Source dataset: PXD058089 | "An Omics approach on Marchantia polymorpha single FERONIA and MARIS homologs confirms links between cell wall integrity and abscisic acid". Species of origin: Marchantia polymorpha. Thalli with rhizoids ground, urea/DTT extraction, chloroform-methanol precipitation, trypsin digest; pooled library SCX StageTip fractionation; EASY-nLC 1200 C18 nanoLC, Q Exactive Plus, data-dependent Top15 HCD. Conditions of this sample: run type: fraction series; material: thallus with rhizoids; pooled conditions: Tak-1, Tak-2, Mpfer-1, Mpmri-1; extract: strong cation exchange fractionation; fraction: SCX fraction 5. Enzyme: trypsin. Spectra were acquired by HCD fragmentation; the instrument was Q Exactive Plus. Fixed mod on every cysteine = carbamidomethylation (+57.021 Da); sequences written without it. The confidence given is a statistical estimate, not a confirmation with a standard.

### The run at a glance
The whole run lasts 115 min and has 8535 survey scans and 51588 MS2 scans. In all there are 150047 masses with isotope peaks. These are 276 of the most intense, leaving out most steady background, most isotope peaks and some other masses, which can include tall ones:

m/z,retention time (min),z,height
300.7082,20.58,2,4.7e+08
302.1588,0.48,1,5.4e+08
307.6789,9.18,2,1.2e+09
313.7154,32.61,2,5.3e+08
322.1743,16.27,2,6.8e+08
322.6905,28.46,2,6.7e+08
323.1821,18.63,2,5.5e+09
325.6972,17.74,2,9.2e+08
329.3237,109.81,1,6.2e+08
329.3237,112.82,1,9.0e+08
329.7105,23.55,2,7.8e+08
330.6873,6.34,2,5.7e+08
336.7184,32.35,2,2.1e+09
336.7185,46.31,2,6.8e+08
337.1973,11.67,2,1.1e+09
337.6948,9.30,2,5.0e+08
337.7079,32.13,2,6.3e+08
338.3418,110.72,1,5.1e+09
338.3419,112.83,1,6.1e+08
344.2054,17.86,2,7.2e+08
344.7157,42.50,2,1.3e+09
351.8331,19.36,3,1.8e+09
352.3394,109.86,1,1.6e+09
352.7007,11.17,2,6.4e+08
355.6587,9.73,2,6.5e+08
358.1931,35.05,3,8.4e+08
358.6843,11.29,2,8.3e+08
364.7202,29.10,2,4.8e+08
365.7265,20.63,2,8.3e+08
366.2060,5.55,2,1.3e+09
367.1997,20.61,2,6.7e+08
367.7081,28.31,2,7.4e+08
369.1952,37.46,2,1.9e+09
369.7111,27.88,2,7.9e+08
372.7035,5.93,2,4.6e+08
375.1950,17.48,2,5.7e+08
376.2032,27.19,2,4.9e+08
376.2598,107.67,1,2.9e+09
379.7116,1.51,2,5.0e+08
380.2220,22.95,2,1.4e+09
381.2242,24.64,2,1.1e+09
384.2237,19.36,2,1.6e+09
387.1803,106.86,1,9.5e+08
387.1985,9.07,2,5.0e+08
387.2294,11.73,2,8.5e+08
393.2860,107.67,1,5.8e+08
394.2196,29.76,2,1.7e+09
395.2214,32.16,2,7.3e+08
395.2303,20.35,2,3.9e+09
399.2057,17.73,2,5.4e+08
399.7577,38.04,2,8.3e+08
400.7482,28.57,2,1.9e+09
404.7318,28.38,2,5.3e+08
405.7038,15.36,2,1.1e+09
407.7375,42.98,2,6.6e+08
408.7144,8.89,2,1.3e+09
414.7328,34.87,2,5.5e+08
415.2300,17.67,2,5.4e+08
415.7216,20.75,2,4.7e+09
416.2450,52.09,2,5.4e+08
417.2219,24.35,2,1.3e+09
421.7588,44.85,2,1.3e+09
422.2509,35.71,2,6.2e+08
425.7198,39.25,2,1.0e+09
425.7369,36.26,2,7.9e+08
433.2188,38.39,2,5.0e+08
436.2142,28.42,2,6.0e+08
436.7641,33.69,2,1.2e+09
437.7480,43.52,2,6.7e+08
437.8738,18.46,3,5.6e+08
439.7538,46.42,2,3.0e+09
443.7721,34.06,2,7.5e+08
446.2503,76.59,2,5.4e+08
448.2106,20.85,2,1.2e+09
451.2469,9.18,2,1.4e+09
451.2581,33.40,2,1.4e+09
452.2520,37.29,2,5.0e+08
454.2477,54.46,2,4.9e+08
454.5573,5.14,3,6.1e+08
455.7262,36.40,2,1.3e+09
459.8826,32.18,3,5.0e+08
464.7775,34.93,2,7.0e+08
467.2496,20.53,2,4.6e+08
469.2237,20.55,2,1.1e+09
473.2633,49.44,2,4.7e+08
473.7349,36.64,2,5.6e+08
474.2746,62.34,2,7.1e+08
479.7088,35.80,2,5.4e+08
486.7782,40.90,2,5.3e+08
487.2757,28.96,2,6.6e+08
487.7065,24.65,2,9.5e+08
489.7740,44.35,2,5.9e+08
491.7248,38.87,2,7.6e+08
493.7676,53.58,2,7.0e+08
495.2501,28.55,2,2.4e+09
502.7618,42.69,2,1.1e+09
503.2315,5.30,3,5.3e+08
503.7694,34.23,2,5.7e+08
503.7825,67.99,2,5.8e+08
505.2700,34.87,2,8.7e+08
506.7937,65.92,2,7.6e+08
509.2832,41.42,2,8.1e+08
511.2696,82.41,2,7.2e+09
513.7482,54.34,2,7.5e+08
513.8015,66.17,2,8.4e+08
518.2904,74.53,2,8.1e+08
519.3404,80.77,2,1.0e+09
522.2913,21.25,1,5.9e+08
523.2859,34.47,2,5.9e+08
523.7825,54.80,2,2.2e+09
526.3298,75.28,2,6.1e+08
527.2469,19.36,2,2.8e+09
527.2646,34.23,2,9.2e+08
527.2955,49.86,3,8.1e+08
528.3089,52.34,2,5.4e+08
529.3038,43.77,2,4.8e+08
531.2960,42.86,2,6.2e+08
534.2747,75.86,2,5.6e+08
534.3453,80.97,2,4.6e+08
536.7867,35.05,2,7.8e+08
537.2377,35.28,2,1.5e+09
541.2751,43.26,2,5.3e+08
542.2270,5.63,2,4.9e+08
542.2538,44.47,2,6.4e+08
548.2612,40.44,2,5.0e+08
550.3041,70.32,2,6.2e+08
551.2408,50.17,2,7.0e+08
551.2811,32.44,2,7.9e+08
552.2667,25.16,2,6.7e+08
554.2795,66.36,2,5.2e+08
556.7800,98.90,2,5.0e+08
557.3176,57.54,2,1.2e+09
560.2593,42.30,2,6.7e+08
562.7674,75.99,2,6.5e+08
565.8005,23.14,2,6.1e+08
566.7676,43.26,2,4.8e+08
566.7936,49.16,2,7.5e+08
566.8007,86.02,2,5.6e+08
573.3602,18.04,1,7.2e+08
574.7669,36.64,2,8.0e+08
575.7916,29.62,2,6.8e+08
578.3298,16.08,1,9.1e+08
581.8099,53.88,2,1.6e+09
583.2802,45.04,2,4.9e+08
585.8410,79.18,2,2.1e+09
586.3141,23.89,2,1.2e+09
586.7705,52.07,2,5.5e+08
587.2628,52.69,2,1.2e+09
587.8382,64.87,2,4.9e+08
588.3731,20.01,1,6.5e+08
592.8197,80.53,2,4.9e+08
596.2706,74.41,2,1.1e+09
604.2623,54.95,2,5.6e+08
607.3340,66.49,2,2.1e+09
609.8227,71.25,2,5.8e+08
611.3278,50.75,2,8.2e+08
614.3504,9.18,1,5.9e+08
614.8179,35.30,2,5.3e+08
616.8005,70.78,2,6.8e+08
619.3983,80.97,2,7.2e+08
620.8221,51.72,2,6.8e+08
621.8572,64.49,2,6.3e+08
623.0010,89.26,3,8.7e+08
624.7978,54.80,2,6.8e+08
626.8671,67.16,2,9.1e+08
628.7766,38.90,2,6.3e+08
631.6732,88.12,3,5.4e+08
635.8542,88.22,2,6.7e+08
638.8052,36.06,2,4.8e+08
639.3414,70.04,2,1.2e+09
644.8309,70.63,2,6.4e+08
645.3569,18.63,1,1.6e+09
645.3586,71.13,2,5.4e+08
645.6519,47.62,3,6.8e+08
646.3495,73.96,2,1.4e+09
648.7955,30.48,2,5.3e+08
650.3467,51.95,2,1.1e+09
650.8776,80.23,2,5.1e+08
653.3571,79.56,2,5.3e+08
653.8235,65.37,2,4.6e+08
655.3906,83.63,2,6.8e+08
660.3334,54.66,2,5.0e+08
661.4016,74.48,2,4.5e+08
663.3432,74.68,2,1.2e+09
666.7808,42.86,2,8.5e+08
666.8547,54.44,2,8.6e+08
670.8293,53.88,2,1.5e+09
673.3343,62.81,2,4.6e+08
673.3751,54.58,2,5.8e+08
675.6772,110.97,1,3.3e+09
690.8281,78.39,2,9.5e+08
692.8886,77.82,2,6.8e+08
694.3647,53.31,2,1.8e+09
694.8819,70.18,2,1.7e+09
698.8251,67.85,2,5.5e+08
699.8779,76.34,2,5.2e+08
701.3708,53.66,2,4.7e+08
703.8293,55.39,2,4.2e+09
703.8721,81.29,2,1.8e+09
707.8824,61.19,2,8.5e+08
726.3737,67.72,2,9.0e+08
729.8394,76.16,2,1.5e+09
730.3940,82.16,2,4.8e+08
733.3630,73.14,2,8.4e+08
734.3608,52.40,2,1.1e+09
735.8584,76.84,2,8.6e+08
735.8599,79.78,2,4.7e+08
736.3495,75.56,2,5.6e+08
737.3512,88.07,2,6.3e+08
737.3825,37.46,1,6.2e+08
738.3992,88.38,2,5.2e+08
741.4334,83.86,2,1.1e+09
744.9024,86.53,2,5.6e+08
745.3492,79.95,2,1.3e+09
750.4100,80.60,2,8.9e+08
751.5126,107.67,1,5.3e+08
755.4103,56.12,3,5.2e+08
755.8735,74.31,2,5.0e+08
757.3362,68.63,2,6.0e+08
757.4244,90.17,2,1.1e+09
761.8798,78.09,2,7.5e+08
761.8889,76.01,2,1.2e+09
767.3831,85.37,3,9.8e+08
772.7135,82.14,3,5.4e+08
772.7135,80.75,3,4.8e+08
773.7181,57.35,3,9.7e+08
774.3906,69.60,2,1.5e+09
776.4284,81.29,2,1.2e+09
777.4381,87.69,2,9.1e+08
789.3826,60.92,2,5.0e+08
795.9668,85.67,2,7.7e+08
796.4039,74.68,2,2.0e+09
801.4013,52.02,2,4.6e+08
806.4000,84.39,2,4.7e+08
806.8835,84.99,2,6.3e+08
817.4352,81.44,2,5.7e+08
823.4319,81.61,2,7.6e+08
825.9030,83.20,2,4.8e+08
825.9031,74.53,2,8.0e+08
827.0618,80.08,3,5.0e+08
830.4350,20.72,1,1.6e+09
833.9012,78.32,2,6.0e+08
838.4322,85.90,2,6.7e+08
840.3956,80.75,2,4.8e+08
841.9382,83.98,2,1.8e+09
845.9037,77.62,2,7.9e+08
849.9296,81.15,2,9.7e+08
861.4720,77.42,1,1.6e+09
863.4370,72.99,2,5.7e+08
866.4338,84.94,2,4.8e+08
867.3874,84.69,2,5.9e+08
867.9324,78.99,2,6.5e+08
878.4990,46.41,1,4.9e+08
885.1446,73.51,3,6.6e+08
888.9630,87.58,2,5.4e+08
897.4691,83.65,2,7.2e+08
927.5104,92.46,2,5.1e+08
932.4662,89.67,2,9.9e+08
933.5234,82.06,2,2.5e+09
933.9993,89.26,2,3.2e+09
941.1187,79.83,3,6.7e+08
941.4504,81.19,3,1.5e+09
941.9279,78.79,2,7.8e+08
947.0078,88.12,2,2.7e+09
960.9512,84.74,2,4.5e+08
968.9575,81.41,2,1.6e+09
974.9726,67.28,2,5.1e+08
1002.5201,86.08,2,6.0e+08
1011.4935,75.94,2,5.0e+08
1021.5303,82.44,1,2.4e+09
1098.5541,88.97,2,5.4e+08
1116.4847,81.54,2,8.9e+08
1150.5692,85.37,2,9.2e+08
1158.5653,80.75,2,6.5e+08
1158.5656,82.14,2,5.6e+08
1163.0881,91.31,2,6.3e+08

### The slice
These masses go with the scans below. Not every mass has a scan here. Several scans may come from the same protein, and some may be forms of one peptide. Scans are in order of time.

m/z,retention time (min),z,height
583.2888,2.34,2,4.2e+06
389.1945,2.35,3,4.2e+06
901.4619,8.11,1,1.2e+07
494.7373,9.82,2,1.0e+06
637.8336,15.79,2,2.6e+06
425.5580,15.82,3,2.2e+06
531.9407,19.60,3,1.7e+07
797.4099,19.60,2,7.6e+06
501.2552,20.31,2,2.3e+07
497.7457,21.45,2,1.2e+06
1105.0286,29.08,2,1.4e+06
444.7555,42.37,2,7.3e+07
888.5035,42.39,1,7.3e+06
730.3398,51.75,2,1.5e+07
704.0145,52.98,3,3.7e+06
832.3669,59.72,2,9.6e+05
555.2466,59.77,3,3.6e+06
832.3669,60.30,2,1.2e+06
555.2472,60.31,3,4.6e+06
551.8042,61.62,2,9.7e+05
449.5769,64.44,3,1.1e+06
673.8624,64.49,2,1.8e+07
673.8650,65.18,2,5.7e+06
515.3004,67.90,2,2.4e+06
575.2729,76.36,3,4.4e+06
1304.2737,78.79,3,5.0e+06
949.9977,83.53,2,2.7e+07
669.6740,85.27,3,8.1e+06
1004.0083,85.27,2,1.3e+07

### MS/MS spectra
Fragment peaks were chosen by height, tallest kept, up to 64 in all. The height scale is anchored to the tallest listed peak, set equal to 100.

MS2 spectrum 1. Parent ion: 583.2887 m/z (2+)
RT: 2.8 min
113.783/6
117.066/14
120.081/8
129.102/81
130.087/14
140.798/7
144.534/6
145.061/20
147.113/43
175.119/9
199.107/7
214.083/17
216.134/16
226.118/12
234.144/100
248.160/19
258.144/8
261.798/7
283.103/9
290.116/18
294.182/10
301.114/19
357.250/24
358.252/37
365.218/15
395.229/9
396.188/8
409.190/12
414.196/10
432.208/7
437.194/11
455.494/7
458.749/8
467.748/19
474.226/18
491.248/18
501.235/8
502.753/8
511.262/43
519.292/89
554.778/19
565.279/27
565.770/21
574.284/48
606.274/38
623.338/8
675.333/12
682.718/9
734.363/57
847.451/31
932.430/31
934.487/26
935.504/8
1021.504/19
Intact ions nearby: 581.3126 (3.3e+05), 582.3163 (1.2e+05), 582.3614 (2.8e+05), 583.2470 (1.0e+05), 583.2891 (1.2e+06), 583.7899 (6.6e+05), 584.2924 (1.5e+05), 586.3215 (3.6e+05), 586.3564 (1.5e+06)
Top hit: GSSSLKDQESK [0.99]
Protein: Uncharacterized protein (Mp_1g19980, A0AAF6AS39)
Ion assignments:
117.07 a2
129.10 y1-18
130.09 y1-17
145.06 b2
147.11 y1
214.08 b3-18
216.13 y2-18
234.14 y2
301.11 b4-18
414.20 b5-18
432.21 b5
467.75 y8^2
474.23 y4-17
491.25 y4
501.24 b10-18^2
502.75 y9-17^2
511.26 y9^2
554.78 y10^2
574.28 prec-18^2
606.27 y5
675.33 b7
734.36 y6
847.45 y7
932.43 b9
934.49 y8
1021.50 y9

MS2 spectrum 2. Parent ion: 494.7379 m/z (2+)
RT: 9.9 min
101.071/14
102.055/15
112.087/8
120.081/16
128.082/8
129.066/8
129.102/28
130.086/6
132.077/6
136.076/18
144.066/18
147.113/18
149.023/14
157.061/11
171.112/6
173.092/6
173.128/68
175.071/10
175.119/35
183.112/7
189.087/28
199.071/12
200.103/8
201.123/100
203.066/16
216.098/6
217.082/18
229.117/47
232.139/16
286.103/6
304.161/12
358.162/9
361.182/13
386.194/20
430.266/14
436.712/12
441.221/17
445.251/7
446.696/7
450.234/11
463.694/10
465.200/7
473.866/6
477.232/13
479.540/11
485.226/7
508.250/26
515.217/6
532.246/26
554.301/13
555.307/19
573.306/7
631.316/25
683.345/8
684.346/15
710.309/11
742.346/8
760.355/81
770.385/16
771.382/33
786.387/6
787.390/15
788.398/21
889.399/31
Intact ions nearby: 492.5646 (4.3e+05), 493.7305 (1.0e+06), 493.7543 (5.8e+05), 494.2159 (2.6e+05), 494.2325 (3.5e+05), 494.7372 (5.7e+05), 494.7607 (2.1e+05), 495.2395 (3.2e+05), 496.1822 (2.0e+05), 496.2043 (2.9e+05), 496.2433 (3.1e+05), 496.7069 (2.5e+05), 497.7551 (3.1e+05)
Top hit: VEEVNNER [0.99]
Protein: Uncharacterized protein (Mp_1g19980, A0AAF6AS39)
Ion assignments:
102.06 Imm-E
112.09 Imm-R-17
175.12 y1
201.12 a2
229.12 b2
304.16 y2
358.16 b3
515.22 y4-17
532.25 y4
631.32 y5
742.35 y6-18
760.36 y6
889.40 y7

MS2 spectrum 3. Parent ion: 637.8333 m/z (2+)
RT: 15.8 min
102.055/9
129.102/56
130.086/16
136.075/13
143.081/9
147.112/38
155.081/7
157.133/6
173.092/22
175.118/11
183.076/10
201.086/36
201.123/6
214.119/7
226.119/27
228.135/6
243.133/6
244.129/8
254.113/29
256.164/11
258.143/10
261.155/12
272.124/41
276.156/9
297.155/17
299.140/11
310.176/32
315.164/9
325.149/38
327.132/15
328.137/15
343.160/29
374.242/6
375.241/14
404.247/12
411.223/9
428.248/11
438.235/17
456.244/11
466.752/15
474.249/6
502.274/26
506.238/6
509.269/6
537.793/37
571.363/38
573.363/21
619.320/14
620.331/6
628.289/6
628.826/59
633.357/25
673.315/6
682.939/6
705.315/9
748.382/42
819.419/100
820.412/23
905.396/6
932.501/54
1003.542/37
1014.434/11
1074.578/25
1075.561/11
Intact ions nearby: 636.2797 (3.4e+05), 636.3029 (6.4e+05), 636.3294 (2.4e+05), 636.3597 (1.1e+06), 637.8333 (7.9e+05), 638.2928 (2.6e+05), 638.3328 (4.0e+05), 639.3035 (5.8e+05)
Top hit: EAAALADTQKEK [0.99]
Protein: Uncharacterized protein (Mp_1g19980, A0AAF6AS39)
Ion assignments:
102.06 a1
129.10 y1-18
130.09 y1-17
143.08 int AA
147.11 y1
173.09 a2
183.08 b2-18
201.09 b2
214.12 int AAA
244.13 a3
254.11 b3-18
256.16 int AAL
258.14 y2-18
272.12 b3
276.16 y2
315.16 a4
325.15 b4-18
343.16 b4
404.25 y3
428.25 a5
438.24 b5-18
456.24 b5
466.75 y8^2
502.27 y9^2
509.27 b6-18
537.79 y10^2
628.83 prec-18^2
633.36 y5
748.38 y6
819.42 y7
932.50 y8
1003.54 y9
1074.58 y10

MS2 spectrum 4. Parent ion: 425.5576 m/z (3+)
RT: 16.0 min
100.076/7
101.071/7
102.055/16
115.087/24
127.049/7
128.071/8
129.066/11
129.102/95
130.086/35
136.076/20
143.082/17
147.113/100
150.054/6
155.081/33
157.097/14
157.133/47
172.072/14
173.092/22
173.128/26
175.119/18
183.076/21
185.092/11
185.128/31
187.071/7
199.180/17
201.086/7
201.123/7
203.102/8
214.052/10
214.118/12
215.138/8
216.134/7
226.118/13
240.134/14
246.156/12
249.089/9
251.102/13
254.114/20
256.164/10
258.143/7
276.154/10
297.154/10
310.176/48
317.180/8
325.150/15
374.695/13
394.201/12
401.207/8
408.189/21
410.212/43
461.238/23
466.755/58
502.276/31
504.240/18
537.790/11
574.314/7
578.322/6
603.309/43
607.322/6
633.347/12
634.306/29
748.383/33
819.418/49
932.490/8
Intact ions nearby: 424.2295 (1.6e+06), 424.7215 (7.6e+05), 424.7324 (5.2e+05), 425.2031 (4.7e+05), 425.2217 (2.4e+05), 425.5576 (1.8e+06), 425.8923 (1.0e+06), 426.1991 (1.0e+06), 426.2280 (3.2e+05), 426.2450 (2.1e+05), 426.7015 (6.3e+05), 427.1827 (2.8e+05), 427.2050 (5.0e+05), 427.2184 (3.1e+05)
Same neutral mass as scan 3, in a different charge state and at about the same time. The peaks in common include that scan's y2, y5, y6, y7, y8, y8^2, y9^2 and y10^2.
Top hit: EAAALADTQKEK [0.99]
Protein: Uncharacterized protein (Mp_1g19980, A0AAF6AS39)
Ion assignments:
101.07 Imm-Q
102.06 a1
115.09 int AA-28
129.10 y1-18
130.09 y1-17
143.08 int AA
147.11 y1
157.13 int AL-28
173.09 a2
183.08 b2-18
185.13 int AL
187.07 int AD
201.09 b2
214.12 int AAA
254.11 b3-18
256.16 int AAL
258.14 y2-18
276.15 y2
317.18 y5^2
325.15 b4-18
374.70 y6^2
401.21 y7-18^2
410.21 y7^2
466.76 y8^2
502.28 y9^2
537.79 y10^2
633.35 y5
748.38 y6
819.42 y7
932.49 y8

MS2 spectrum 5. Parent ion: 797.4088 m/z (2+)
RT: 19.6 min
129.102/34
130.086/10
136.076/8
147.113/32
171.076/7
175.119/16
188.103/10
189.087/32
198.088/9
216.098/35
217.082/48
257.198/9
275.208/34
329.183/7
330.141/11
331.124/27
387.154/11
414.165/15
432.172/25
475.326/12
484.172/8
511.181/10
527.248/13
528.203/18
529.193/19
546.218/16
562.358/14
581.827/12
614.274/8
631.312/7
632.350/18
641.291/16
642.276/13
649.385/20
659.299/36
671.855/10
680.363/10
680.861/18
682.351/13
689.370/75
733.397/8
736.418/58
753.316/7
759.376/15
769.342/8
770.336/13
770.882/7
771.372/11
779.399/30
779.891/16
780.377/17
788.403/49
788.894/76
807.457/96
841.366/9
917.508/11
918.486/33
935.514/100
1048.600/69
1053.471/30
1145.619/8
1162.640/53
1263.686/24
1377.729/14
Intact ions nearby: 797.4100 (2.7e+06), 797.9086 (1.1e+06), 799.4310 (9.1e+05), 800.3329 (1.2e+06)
Top hit: SENTNLQASSSTVKK [0.99]
Protein: Uncharacterized protein (Mp_1g19980, A0AAF6AS39)
Ion assignments:
129.10 y1-18
130.09 y1-17
147.11 y1
188.10 int NT-28
189.09 a2
198.09 int NT-18
216.10 int NT
217.08 b2
257.20 y2-18
275.21 y2
329.18 int TNL
330.14 int NTN
331.12 b3
414.17 b4-18
432.17 b4
475.33 y4
528.20 b5-18
529.19 b5-17
546.22 b5
562.36 y5
581.83 y11^2
632.35 y12^2
641.29 b6-18
642.28 b6-17
649.39 y6
659.30 b6
680.36 y13-18^2
680.86 y13-17^2
689.37 y13^2
736.42 y7
769.34 b7-18
770.34 b7-17
788.40 prec-18^2
788.89 prec-17^2
807.46 y8
841.37 b8-17
917.51 y9-18
918.49 y9-17
935.51 y9
1048.60 y10
1145.62 y11-17
1162.64 y11
1263.69 y12
1377.73 y13

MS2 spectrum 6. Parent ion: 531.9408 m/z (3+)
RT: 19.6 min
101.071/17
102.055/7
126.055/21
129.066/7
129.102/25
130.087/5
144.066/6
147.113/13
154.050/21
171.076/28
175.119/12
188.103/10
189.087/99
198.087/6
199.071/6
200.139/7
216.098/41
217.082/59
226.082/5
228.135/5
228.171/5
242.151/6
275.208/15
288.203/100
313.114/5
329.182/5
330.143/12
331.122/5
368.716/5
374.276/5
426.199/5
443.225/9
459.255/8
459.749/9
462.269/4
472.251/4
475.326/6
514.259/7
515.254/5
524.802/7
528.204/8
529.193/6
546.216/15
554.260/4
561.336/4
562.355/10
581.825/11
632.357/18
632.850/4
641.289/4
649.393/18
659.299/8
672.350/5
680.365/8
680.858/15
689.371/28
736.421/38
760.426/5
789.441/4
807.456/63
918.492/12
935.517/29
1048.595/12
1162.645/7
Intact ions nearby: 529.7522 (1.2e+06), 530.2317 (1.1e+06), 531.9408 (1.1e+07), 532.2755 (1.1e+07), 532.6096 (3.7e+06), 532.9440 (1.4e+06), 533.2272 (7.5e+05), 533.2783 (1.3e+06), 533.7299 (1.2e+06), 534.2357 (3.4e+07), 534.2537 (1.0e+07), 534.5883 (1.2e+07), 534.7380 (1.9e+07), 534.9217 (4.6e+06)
The same neutral mass as scan 5, in a different charge state and at about the same time. Shared peaks include that scan's y6, y7, y8, y9, y10, y11, y11^2 and y13^2.
Top hit: SENTNLQASSSTVKK [0.99]
Protein: Uncharacterized protein (Mp_1g19980, A0AAF6AS39)
Ion assignments:
101.07 Imm-Q
102.06 Imm-E
129.10 y1-18
130.09 y1-17
147.11 y1
188.10 int NT-28
189.09 a2
198.09 int NT-18
199.07 b2-18
200.14 int NL-28
216.10 int NT
217.08 b2
228.14 int NL
228.17 int VK
242.15 int LQ
275.21 y2
313.11 b3-18
329.18 int TNL
330.14 int NTN
331.12 b3
368.72 y7^2
374.28 y3
443.23 int NTNL
459.26 y9-18^2
459.75 y9-17^2
475.33 y4
524.80 y10^2
528.20 b5-18
529.19 b5-17
546.22 b5
562.36 y5
581.83 y11^2
641.29 b6-18
649.39 y6
659.30 b6
680.37 y13-18^2
680.86 y13-17^2
689.37 y13^2
736.42 y7
789.44 y8-18
807.46 y8
918.49 y9-17
935.52 y9
1048.60 y10
1162.65 y11

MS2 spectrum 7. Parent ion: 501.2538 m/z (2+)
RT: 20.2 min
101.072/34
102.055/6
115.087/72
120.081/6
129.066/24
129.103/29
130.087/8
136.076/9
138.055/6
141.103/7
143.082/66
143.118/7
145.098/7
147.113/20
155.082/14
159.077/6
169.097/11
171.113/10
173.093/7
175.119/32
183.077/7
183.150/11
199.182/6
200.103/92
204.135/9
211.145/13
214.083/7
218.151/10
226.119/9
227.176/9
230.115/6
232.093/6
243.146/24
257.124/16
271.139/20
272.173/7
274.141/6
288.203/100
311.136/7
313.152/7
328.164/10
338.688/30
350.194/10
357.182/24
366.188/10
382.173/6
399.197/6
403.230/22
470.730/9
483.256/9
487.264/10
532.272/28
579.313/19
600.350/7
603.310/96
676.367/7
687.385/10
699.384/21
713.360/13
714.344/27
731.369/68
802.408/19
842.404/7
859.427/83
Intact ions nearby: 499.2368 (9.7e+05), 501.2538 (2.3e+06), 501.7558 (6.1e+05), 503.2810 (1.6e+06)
Top hit: AAGAQAEDLR [0.99]
Protein: Uncharacterized protein (Mp_1g19980, A0AAF6AS39)
Ion assignments:
101.07 Imm-Q
102.06 Imm-E
115.09 a2
129.07 int AG
143.08 b2
175.12 y1
200.10 b3
243.15 a4
257.12 int GAQ
271.14 b4
288.20 y2
328.16 int AGAQ
357.18 y6-18^2
366.19 y6^2
382.17 b5-17
399.20 b5
403.23 y3
532.27 y4
603.31 y5
713.36 y6-18
714.34 y6-17
731.37 y6
802.41 y7
842.40 y8-17
859.43 y8

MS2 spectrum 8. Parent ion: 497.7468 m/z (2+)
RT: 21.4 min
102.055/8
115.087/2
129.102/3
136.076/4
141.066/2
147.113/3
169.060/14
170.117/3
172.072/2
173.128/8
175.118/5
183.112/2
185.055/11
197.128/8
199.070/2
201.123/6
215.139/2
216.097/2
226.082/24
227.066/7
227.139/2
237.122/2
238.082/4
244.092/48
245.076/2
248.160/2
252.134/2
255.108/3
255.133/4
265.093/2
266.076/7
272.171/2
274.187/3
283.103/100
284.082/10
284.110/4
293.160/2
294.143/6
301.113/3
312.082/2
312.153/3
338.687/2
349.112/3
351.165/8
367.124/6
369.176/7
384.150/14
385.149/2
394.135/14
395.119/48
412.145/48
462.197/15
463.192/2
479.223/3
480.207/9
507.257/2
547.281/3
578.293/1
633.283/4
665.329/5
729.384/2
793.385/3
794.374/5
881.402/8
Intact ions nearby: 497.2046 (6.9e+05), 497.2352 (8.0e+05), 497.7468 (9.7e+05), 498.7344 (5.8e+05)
Top hit: LSESATQMK [0.90]
Protein: Uncharacterized protein (Mp_1g19980, A0AAF6AS39)
Ion assignments:
102.06 Imm-E
129.10 y1-18
147.11 y1
173.13 a2
183.11 b2-18
201.12 b2
312.15 b3-18
507.26 y4
578.29 y5
665.33 y6
794.37 y7
881.40 y8

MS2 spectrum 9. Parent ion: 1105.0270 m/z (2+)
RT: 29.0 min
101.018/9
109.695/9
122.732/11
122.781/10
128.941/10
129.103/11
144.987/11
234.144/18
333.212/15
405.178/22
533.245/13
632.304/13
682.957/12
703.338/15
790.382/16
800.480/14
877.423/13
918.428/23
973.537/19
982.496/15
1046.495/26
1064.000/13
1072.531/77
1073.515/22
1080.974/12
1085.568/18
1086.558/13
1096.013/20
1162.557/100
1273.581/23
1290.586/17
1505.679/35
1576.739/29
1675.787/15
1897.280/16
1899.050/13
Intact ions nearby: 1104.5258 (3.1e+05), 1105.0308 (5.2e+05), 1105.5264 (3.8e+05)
Top hit: M(ox)KEQVASQQPSTSAQEEVSK isolated at M+1 [0.99]
Protein: Uncharacterized protein (Mp_1g19980, A0AAF6AS39)
Ion assignments:
129.10 y1-18
234.14 y2
333.21 y3
405.18 b3
533.25 b4
632.30 b5
703.34 b6
790.38 b7
877.42 y8
918.43 b8
982.50 b9-64
1046.50 b9
1096.01 prec-17^2
1162.56 y11
1273.58 y12-17
1505.68 y14
1576.74 y15
1675.79 y16

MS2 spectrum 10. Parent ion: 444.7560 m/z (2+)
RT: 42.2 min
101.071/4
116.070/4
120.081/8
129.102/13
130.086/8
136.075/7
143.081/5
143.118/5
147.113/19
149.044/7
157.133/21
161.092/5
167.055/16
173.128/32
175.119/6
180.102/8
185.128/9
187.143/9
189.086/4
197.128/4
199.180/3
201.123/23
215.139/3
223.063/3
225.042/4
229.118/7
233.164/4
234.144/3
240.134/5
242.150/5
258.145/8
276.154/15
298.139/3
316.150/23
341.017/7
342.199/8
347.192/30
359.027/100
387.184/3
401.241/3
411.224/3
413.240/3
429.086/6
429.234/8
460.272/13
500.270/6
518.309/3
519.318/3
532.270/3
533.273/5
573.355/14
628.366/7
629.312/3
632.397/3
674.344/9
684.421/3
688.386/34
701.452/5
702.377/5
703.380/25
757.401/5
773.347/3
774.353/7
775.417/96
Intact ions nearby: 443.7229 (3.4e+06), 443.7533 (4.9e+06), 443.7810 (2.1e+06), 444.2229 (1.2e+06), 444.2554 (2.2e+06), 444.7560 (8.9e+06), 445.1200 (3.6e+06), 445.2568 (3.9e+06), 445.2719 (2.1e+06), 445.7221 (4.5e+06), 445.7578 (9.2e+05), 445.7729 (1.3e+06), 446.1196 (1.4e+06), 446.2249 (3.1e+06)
Top hit: ISDLIAEK [0.99]
Protein: Uncharacterized protein (Mp_1g19980, A0AAF6AS39)
Ion assignments:
129.10 y1-18
130.09 y1-17
147.11 y1
157.13 int IA-28
173.13 a2
185.13 int IA
201.12 b2
229.12 int DL
258.15 y2-18
276.15 y2
298.14 b3-18
316.15 b3
342.20 int DLI
347.19 y3
401.24 a4
411.22 b4-18
413.24 int DLIA
429.23 b4
460.27 y4
573.36 y5
688.39 y6
757.40 y7-18
775.42 y7

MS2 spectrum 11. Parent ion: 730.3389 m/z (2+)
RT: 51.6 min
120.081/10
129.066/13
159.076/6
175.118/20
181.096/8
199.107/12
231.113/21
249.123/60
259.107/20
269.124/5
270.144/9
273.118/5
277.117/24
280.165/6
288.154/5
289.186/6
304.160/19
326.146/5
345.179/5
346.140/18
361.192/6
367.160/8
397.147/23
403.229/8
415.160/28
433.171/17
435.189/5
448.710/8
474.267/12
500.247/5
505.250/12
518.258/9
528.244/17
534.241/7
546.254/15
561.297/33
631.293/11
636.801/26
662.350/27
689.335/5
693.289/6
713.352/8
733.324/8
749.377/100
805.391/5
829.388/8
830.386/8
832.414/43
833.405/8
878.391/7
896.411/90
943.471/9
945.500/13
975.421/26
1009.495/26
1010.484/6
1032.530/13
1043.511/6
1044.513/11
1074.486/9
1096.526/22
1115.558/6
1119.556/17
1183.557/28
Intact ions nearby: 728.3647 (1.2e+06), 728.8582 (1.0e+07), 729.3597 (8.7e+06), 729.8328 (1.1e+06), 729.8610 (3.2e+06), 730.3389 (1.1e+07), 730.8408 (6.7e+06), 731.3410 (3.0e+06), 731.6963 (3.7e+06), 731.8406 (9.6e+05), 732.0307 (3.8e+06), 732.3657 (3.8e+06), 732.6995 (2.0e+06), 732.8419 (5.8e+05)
Top hit: EFSSLM(ox)STSAVER [0.99]
Protein: Uncharacterized protein (Mp_1g19980, A0AAF6AS39)
Ion assignments:
120.08 Imm-F
159.08 int SA
175.12 y1
249.12 a2
259.11 b2-18
270.14 int SSL-18
277.12 b2
288.15 int SSL
304.16 y2
346.14 b3-18
403.23 y3
433.17 b4-18
435.19 int SSLM(ox)
448.71 y8^2
474.27 y4
505.25 y9^2
546.25 b5-18
561.30 y5
662.35 y6
693.29 b6-18
749.38 y7
832.41 y8-64
896.41 y8
945.50 y9-64
1009.50 y9
1032.53 y10-64
1096.53 y10
1119.56 y11-64
1183.56 y11

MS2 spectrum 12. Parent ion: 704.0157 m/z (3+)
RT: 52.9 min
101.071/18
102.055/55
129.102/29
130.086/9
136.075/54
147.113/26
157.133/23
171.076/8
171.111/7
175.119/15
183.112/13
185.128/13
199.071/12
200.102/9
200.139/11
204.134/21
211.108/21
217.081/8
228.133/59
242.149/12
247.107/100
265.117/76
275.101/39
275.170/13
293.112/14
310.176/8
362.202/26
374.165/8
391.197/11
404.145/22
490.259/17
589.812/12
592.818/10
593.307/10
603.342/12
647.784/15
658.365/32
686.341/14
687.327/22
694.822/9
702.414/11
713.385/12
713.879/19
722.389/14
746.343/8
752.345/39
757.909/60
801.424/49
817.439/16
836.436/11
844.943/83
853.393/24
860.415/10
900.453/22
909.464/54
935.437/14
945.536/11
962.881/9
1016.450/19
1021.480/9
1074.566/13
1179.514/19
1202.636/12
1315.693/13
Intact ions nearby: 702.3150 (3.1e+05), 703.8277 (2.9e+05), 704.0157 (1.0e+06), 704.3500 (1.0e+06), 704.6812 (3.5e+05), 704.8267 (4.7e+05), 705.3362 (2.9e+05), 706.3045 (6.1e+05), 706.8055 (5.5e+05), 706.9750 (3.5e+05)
Top hit: EYESSAQLQEKDVIQSAGK [0.99]
Protein: Uncharacterized protein (Mp_1g19980, A0AAF6AS39)
Ion assignments:
101.07 Imm-Q
102.06 a1
129.10 y1-18
130.09 y1-17
136.08 Imm-Y
147.11 y1
199.07 int ES-18
200.10 int AQ
204.13 y2
217.08 int ES
242.15 int QL
265.12 a2
275.10 b2-18
275.17 y3
293.11 b2
362.20 y4
374.17 int SSAQ
404.15 b3-18
490.26 y5
592.82 y11-18^2
593.31 y11-17^2
603.34 y6
658.37 y12^2
702.41 y7
713.39 y13-18^2
713.88 y13-17^2
722.39 y13^2
757.91 y14^2
801.42 y15^2
817.44 y8
836.44 y16-17^2
844.94 y16^2
900.45 y17-18^2
909.46 y17^2
945.54 y9
1074.57 y10
1202.64 y11
Further peaks fit a co-eluting peptide: LNYYTPDYETK (2+, m/z 703.83): b2 228.13, b3 391.20, y6 752.35, y7 853.39, y8 1016.45, y9 1179.51

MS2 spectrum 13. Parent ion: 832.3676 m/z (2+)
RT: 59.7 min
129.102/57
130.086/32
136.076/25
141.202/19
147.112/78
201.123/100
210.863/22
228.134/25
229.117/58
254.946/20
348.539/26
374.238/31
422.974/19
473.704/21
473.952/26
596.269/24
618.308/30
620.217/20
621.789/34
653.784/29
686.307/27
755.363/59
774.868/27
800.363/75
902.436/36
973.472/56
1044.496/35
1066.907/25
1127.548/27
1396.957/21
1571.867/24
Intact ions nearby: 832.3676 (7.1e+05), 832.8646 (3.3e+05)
Top hit: DLEDM(ox)AAFHEDNLK [0.99]
Protein: Uncharacterized protein (Mp_1g19980, A0AAF6AS39)
Ion assignments:
129.10 y1-18
130.09 y1-17
147.11 y1
201.12 a2
228.13 int NL
229.12 b2
374.24 y3
596.27 y10^2
618.31 y5
620.22 b5
621.79 y11-64^2
653.78 y11^2
755.36 y6
800.36 prec-64^2
902.44 y7
973.47 y8
1044.50 y9
1127.55 y10-64

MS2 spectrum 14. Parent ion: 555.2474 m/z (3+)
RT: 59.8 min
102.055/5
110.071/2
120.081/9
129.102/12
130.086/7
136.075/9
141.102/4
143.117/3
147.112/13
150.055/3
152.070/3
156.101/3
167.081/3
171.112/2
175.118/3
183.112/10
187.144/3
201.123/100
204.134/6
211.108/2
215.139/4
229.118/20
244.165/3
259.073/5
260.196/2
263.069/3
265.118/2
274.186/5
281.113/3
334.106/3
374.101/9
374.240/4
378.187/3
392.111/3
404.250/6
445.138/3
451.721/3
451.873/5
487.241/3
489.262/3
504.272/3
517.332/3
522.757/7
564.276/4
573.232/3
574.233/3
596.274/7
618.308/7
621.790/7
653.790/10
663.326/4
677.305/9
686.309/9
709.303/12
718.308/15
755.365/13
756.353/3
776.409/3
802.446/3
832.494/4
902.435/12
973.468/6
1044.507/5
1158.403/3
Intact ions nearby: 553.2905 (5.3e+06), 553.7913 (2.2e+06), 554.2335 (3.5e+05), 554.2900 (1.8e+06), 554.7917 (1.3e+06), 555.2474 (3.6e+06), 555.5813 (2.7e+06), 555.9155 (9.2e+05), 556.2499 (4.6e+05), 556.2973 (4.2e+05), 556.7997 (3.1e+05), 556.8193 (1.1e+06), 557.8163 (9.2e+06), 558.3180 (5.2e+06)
Same neutral mass as scan 13, in a different charge state and at about the same time. Shared peaks include scan 13's y3, y5, y6, y7, y8, y9, y10^2 and y11^2.
Top hit: DLEDM(ox)AAFHEDNLK [0.99]
Protein: Uncharacterized protein (Mp_1g19980, A0AAF6AS39)
Ion assignments:
102.06 Imm-E
110.07 Imm-H
120.08 Imm-F
129.10 y1-18
130.09 y1-17
147.11 y1
201.12 a2
211.11 b2-18
229.12 b2
260.20 y2
263.07 int DM(ox)
334.11 int DM(ox)A
374.10 int EDM(ox)-18
374.24 y3
378.19 y6^2
392.11 int EDM(ox)
451.72 y7^2
487.24 y8^2
489.26 y4
522.76 y9^2
564.28 y10-64^2
596.27 y10^2
618.31 y5
621.79 y11-64^2
653.79 y11^2
686.31 y12-64^2
709.30 y12-18^2
718.31 y12^2
755.37 y6
902.44 y7
973.47 y8
1044.51 y9

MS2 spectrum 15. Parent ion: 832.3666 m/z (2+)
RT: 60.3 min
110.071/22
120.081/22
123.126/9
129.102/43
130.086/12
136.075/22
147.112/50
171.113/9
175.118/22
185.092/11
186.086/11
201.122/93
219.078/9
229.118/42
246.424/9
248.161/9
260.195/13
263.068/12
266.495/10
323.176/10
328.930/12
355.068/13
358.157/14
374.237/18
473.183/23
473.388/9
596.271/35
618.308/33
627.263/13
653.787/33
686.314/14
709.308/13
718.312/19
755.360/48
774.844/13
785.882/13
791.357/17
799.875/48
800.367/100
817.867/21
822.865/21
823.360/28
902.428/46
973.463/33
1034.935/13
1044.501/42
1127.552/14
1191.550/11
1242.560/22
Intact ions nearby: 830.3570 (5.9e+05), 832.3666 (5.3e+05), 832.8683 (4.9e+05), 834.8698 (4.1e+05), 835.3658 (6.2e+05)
The same neutral mass as scan 14, in a different charge state. The peaks in common include that scan's y5, y6, y7, y8, y9, y10^2, y11^2 and y12^2.
Top hit: DLEDM(ox)AAFHEDNLK [0.99]
Protein: Uncharacterized protein (Mp_1g19980, A0AAF6AS39)
Ion assignments:
110.07 Imm-H
120.08 Imm-F
129.10 y1-18
130.09 y1-17
147.11 y1
201.12 a2
219.08 int M(ox)A
229.12 b2
260.20 y2
263.07 int DM(ox)
358.16 b3
374.24 y3
473.18 b4
596.27 y10^2
618.31 y5
653.79 y11^2
709.31 y12-18^2
718.31 y12^2
755.36 y6
774.84 y13^2
823.36 prec-18^2
902.43 y7
973.46 y8
1044.50 y9
1191.55 y10
1242.56 y11-64

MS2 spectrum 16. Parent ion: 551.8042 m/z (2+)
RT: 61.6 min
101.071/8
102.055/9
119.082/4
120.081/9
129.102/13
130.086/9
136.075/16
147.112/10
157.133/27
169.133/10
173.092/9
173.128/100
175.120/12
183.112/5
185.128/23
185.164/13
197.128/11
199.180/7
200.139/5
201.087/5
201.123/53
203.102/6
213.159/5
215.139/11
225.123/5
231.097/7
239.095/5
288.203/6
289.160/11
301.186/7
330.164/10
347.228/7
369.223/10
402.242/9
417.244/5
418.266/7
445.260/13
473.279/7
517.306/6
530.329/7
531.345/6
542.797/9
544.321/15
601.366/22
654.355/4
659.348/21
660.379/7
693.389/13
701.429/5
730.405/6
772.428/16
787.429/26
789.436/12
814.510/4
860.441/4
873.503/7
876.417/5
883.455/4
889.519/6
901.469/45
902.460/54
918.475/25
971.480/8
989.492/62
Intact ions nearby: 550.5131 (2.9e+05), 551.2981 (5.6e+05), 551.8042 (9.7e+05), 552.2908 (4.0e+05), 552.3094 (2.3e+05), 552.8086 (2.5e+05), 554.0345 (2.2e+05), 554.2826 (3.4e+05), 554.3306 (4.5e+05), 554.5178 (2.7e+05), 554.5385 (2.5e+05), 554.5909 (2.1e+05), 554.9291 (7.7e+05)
Top hit: LAEEELASLK [0.95]
Protein: Uncharacterized protein (Mp_1g19980, A0AAF6AS39)
Ion assignments:
102.06 Imm-E
129.10 y1-18
130.09 y1-17
147.11 y1
157.13 a2
185.13 b2
347.23 y3
418.27 y4
531.35 y5
542.80 prec-18^2
789.44 y7
918.48 y8
Further peaks fit a co-eluting peptide: TVELDAALGGR (2+, m/z 551.30): y1 175.12, b2 201.12, y3 289.16, b3 330.16, y4 402.24, y5 473.28, y6 544.32, y7 659.35, y8 772.43, y9 901.47

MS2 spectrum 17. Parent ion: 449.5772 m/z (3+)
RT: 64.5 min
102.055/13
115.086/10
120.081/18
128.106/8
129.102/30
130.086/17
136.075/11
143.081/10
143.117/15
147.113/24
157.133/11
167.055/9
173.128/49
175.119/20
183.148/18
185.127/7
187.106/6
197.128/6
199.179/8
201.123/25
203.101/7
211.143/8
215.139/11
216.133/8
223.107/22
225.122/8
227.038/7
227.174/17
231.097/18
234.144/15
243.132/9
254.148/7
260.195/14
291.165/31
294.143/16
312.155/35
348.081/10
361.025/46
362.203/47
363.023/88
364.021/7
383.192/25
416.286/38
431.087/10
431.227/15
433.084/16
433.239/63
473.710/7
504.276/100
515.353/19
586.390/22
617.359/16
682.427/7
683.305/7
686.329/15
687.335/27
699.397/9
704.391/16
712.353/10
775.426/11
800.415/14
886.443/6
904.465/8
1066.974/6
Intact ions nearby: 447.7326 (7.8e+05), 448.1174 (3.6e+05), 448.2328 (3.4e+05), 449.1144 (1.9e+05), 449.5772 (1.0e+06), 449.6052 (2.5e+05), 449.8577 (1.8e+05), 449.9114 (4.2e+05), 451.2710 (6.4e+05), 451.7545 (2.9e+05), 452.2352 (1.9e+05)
Top hit: VTELEASLAAAGSK [0.99]
Protein: Uncharacterized protein (Mp_1g19980, A0AAF6AS39)
Ion assignments:
102.06 Imm-E
129.10 y1-18
130.09 y1-17
147.11 y1
173.13 a2
201.12 b2
216.13 y2-18
234.14 y2
291.17 y3
312.16 b3-18
362.20 y4
433.24 y5
504.28 y6
617.36 y7
704.39 y8
712.35 b7-18
775.43 y9
904.47 y10

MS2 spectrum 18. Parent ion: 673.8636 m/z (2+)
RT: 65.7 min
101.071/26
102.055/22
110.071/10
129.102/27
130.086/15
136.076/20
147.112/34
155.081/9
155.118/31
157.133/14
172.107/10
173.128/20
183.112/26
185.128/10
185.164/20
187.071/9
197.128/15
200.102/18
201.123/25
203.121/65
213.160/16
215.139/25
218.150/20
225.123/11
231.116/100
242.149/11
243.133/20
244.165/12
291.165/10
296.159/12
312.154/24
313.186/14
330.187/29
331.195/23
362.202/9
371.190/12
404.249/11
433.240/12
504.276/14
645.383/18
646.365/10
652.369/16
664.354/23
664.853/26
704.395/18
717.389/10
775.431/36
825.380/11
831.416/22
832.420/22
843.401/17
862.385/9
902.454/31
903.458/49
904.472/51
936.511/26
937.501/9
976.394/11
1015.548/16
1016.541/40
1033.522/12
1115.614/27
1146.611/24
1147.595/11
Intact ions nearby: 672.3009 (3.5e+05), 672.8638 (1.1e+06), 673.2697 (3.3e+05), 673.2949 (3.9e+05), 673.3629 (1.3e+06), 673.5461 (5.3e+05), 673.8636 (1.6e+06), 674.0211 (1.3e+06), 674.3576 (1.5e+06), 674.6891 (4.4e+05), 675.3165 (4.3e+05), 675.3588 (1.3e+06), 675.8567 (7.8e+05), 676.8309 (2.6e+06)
Same neutral mass as scan 17, at another charge. Recurring here: scan 17's y1, y3, y4, y5, y6, y8, y9 and y10.
Top hit: VTELEASLAAAGSK [0.99]
Protein: Uncharacterized protein (Mp_1g19980, A0AAF6AS39)
Ion assignments:
102.06 Imm-E
129.10 y1-18
130.09 y1-17
147.11 y1
173.13 a2
183.11 b2-18
200.10 int AAG
201.12 b2
291.17 y3
312.15 b3-18
362.20 y4
433.24 y5
504.28 y6
664.85 prec-18^2
704.40 y8
775.43 y9
904.47 y10
1146.61 y12

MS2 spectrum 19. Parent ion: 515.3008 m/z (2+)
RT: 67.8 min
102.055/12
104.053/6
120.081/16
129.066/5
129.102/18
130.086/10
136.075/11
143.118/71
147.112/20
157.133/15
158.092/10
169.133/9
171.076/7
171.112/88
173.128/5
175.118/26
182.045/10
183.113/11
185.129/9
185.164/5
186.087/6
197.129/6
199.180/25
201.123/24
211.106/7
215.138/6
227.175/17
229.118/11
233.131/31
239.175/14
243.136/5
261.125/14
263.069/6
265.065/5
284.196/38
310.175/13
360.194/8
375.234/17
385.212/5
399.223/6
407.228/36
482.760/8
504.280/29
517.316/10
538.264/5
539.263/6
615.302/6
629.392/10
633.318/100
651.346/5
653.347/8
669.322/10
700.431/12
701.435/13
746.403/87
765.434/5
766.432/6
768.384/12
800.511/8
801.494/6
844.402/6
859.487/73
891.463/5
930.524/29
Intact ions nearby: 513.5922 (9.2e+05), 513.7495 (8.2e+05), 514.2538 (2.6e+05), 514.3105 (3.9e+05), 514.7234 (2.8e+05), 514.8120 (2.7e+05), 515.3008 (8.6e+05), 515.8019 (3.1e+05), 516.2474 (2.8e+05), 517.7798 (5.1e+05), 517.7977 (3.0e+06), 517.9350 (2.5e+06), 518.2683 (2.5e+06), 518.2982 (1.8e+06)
Top hit: VALLEESLR [0.99]
Protein: Uncharacterized protein (Mp_1g19980, A0AAF6AS39)
Ion assignments:
102.06 Imm-E
143.12 a2
157.13 int AL-28
158.09 y1-17
171.11 b2
173.13 int SL-28
175.12 y1
183.11 int SL-18
185.13 int AL
199.18 int LL-28
201.12 int SL
215.14 int LE-28
227.18 int LL
243.14 int LE
284.20 b3
375.23 y3
504.28 y4
633.32 y5
746.40 y6
859.49 y7
930.52 y8

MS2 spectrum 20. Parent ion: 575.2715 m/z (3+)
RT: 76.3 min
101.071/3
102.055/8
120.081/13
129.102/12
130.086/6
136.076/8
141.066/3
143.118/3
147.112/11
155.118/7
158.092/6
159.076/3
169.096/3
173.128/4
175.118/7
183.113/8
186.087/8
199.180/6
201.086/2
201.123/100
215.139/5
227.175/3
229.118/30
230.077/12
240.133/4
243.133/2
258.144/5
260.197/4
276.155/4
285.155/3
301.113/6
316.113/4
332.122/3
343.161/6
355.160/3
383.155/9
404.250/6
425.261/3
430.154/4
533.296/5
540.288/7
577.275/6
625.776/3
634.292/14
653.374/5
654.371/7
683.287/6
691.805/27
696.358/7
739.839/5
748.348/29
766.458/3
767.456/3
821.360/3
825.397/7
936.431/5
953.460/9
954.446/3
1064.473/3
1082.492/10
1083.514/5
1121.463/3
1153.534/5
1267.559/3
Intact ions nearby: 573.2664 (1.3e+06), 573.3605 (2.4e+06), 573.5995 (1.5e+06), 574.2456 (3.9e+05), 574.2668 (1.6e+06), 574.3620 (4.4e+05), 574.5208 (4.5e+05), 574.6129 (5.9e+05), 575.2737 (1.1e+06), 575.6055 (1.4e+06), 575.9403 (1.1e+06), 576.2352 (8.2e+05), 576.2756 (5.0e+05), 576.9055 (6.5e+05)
Top hit: VEEVNNERQQEALK with a potassium ion in place of a proton (+37.956 Da); the site is not settled [0.40]; other [0.60]
Protein: Uncharacterized protein (Mp_1g19980, A0AAF6AS39), if the peptide is right
Ion assignments:
101.07 Imm-Q
102.06 Imm-E
129.10 y1-18
130.09 y1-17
147.11 y1
201.09 int EA
201.12 a2
229.12 b2
260.20 y2
343.16 int EVN
577.28 y9^2
625.78 y10-17^2
634.29 y10^2
739.84 y12-17^2
748.35 y12^2
1153.53 y9

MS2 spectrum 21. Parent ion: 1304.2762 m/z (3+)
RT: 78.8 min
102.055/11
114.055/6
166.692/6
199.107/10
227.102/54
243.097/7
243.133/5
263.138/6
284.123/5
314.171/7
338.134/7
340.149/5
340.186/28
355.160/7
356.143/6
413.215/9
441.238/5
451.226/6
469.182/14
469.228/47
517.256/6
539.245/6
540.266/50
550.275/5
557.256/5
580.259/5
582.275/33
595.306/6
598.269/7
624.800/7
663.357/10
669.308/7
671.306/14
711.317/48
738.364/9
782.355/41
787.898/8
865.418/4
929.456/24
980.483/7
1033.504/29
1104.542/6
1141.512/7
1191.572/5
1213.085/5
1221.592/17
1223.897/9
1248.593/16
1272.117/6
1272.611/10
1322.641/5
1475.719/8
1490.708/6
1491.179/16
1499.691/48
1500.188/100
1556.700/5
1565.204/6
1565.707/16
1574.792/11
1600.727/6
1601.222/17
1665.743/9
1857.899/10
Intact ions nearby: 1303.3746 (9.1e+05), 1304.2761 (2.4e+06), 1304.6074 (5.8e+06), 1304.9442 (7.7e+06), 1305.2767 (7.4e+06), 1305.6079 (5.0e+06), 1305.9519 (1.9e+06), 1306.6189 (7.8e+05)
Top hit: (ac)-AEPELEAMPEQTTPNSNATPADVGGIGSAPASDLHHEK [0.99]
Protein: Uncharacterized protein (Mp_1g19980, A0AAF6AS39)
Ion assignments:
102.06 Imm-E
114.06 b1
199.11 int TP
227.10 int EP
243.10 b2
243.13 int EL
284.12 int PAD
314.17 int LEA
338.13 int EPE-18
340.15 b3
340.19 int PEL
355.16 int PEQ
356.14 int EPE
413.22 y3
469.23 int EPEL
517.26 y9^2
540.27 int PELEA
550.28 y4
557.26 int PEQTT
582.28 b5
624.80 y12^2
663.36 y5
671.31 int PELEAM
711.32 b6
738.36 y15^2
782.36 b7
787.90 y16^2
865.42 y7
929.46 y19^2
1033.50 y9
1104.54 y10
1191.57 y11
1221.59 y25^2
1248.59 y12
1272.12 y26^2
1272.61 y26^2+i
1322.64 y27^2
1475.72 y15
1490.71 y30-18^2
1491.18 y30-17^2
1499.69 y30^2
1500.19 y30^2+i
1556.70 y31-17^2
1574.79 y16
1600.73 y32^2
1601.22 y32^2+i
1857.90 y19

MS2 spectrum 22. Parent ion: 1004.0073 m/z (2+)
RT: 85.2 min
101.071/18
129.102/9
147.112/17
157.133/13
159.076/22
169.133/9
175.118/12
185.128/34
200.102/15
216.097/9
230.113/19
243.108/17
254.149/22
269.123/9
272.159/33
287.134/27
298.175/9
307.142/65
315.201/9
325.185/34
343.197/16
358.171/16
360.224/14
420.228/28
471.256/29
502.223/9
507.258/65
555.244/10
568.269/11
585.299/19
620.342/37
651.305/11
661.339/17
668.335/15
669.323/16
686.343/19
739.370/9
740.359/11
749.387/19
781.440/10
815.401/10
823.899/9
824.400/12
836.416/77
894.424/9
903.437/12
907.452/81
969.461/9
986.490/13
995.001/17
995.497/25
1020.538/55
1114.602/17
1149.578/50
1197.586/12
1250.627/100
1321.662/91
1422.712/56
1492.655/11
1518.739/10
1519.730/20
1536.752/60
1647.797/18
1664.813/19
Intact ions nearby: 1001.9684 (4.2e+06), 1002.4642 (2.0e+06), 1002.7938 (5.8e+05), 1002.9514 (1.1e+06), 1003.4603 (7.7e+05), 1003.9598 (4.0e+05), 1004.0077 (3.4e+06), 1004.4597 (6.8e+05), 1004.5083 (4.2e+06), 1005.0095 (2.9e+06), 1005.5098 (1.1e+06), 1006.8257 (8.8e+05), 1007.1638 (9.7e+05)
Top hit: LASAQNTATELASELSLCK [0.99]
Protein: Uncharacterized protein (Mp_1g19980, A0AAF6AS39)
Ion assignments:
101.07 Imm-Q
129.10 y1-18
147.11 y1
157.13 a2
159.08 int AS
185.13 b2
200.10 int AQ
216.10 int NT
230.11 int ASA
243.11 int QN
254.15 b3-18
269.12 int SAQ-18
272.16 b3
287.13 int SAQ
307.14 y2
315.20 a4
325.19 b4-18
343.20 b4
358.17 int ASAQ
420.23 y3
471.26 b5
507.26 y4
568.27 b6-17
585.30 b6
620.34 y5
661.34 y12^2
668.34 b7-18
669.32 b7-17
686.34 b7
739.37 b8-18
740.36 b8-17
749.39 y6
823.90 y15-18^2
824.40 y15-17^2
836.42 y7
903.44 y17-17^2
907.45 y8
969.46 b10-18
995.00 prec-18^2
995.50 prec-17^2
1020.54 y9
1149.58 y10
1250.63 y11
1321.66 y12
1422.71 y13
1518.74 y14-18
1519.73 y14-17
1536.75 y14
1647.80 y15-17
1664.81 y15

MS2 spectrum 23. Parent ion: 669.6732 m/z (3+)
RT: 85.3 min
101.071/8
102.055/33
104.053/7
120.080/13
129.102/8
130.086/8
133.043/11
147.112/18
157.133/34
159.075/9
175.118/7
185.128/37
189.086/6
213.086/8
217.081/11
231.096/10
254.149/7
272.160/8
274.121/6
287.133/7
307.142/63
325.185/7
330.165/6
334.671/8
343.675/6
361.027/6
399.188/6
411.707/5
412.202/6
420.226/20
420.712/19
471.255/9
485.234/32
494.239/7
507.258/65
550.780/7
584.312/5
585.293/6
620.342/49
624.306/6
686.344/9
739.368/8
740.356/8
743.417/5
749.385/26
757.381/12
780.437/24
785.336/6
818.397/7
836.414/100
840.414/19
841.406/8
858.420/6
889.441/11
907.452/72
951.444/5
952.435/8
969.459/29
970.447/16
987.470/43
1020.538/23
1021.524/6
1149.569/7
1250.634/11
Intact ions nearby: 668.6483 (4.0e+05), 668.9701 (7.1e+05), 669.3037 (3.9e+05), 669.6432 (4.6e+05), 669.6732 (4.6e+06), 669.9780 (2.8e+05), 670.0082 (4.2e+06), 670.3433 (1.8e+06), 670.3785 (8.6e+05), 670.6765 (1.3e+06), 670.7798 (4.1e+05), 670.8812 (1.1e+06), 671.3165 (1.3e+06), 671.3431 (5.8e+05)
The same neutral mass as scan 22, in a different charge state and at about the same time. Shared peaks include scan 22's y4, y5, y6, y7, y8, y9, y10 and y11.
Top hit: LASAQNTATELASELSLCK [0.99]
Protein: Uncharacterized protein (Mp_1g19980, A0AAF6AS39)
Ion assignments:
101.07 Imm-Q
102.06 Imm-E
129.10 y1-18
130.09 y1-17
133.04 Imm-C(cam)
147.11 y1
157.13 a2
159.08 int AS
185.13 b2
189.09 int SE-28
213.09 int TE-18
217.08 int SE
231.10 int TE
254.15 b3-18
272.16 b3
274.12 int LC
287.13 int SAQ
307.14 y2
325.19 b4-18
330.17 int SEL
420.23 y3
471.26 b5
507.26 y4
585.29 b6
620.34 y5
686.34 b7
739.37 b8-18
740.36 b8-17
749.39 y6
757.38 b8
818.40 y7-18
836.41 y7
840.41 b9-18
841.41 b9-17
889.44 y8-18
907.45 y8
969.46 b10-18
970.45 b10-17
987.47 b10
1020.54 y9
1149.57 y10
1250.63 y11

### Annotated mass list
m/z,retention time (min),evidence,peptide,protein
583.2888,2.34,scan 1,GSSSLKDQESK,Uncharacterized protein (A0AAF6AS39)
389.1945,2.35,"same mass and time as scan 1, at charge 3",GSSSLKDQESK,Uncharacterized protein (A0AAF6AS39)
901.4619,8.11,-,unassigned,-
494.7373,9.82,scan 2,VEEVNNER,Uncharacterized protein (A0AAF6AS39)
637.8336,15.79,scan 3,EAAALADTQKEK,Uncharacterized protein (A0AAF6AS39)
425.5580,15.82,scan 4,EAAALADTQKEK,Uncharacterized protein (A0AAF6AS39)
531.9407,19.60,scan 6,SENTNLQASSSTVKK,Uncharacterized protein (A0AAF6AS39)
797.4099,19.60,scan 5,SENTNLQASSSTVKK,Uncharacterized protein (A0AAF6AS39)
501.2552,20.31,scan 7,AAGAQAEDLR,Uncharacterized protein (A0AAF6AS39)
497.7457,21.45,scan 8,LSESATQMK,Uncharacterized protein (A0AAF6AS39)
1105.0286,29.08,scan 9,M(ox)KEQVASQQPSTSAQEEVSK isolated at M+1,Uncharacterized protein (A0AAF6AS39)
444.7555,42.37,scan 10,ISDLIAEK,Uncharacterized protein (A0AAF6AS39)
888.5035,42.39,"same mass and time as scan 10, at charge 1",ISDLIAEK,Uncharacterized protein (A0AAF6AS39)
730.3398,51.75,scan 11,EFSSLM(ox)STSAVER,Uncharacterized protein (A0AAF6AS39)
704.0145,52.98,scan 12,EYESSAQLQEKDVIQSAGK,Uncharacterized protein (A0AAF6AS39)
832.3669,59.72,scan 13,DLEDM(ox)AAFHEDNLK,Uncharacterized protein (A0AAF6AS39)
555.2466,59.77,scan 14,DLEDM(ox)AAFHEDNLK,Uncharacterized protein (A0AAF6AS39)
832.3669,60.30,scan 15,DLEDM(ox)AAFHEDNLK,Uncharacterized protein (A0AAF6AS39)
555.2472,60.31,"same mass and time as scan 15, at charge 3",DLEDM(ox)AAFHEDNLK,Uncharacterized protein (A0AAF6AS39)
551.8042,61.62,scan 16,LAEEELASLK,Uncharacterized protein (A0AAF6AS39)
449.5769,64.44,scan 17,VTELEASLAAAGSK,Uncharacterized protein (A0AAF6AS39)
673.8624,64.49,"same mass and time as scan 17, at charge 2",VTELEASLAAAGSK,Uncharacterized protein (A0AAF6AS39)
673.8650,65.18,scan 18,VTELEASLAAAGSK,Uncharacterized protein (A0AAF6AS39)
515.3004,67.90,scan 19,VALLEESLR,Uncharacterized protein (A0AAF6AS39)
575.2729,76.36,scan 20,"VEEVNNERQQEALK, carrying a potassium ion in place of a proton (+37.956 Da) at an undetermined site (only a guess)","Uncharacterized protein (A0AAF6AS39), if the peptide is right"
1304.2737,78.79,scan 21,(ac)-AEPELEAMPEQTTPNSNATPADVGGIGSAPASDLHHEK,Uncharacterized protein (A0AAF6AS39)
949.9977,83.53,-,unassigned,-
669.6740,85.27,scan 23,LASAQNTATELASELSLCK,Uncharacterized protein (A0AAF6AS39)
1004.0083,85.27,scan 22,LASAQNTATELASELSLCK,Uncharacterized protein (A0AAF6AS39)

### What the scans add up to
- Scans 1, 2, 3, 4, 5, 6, 7, 8, 9, 10, 11, 12, 13, 14, 15, 16, 17, 18, 19, 21, 22 and 23: 16 peptides of Uncharacterized protein (Mp_1g19980, A0AAF6AS39). These scans cover residues 2-39, 189-213, 231-242, 266-275, 296-309, 349-357, 512-525, 552-560, 582-600, 639-649, 762-780, 824-836, 843-850, 864-871 and 990-1009 of its 1114 residues. Scan 20 may belong here too.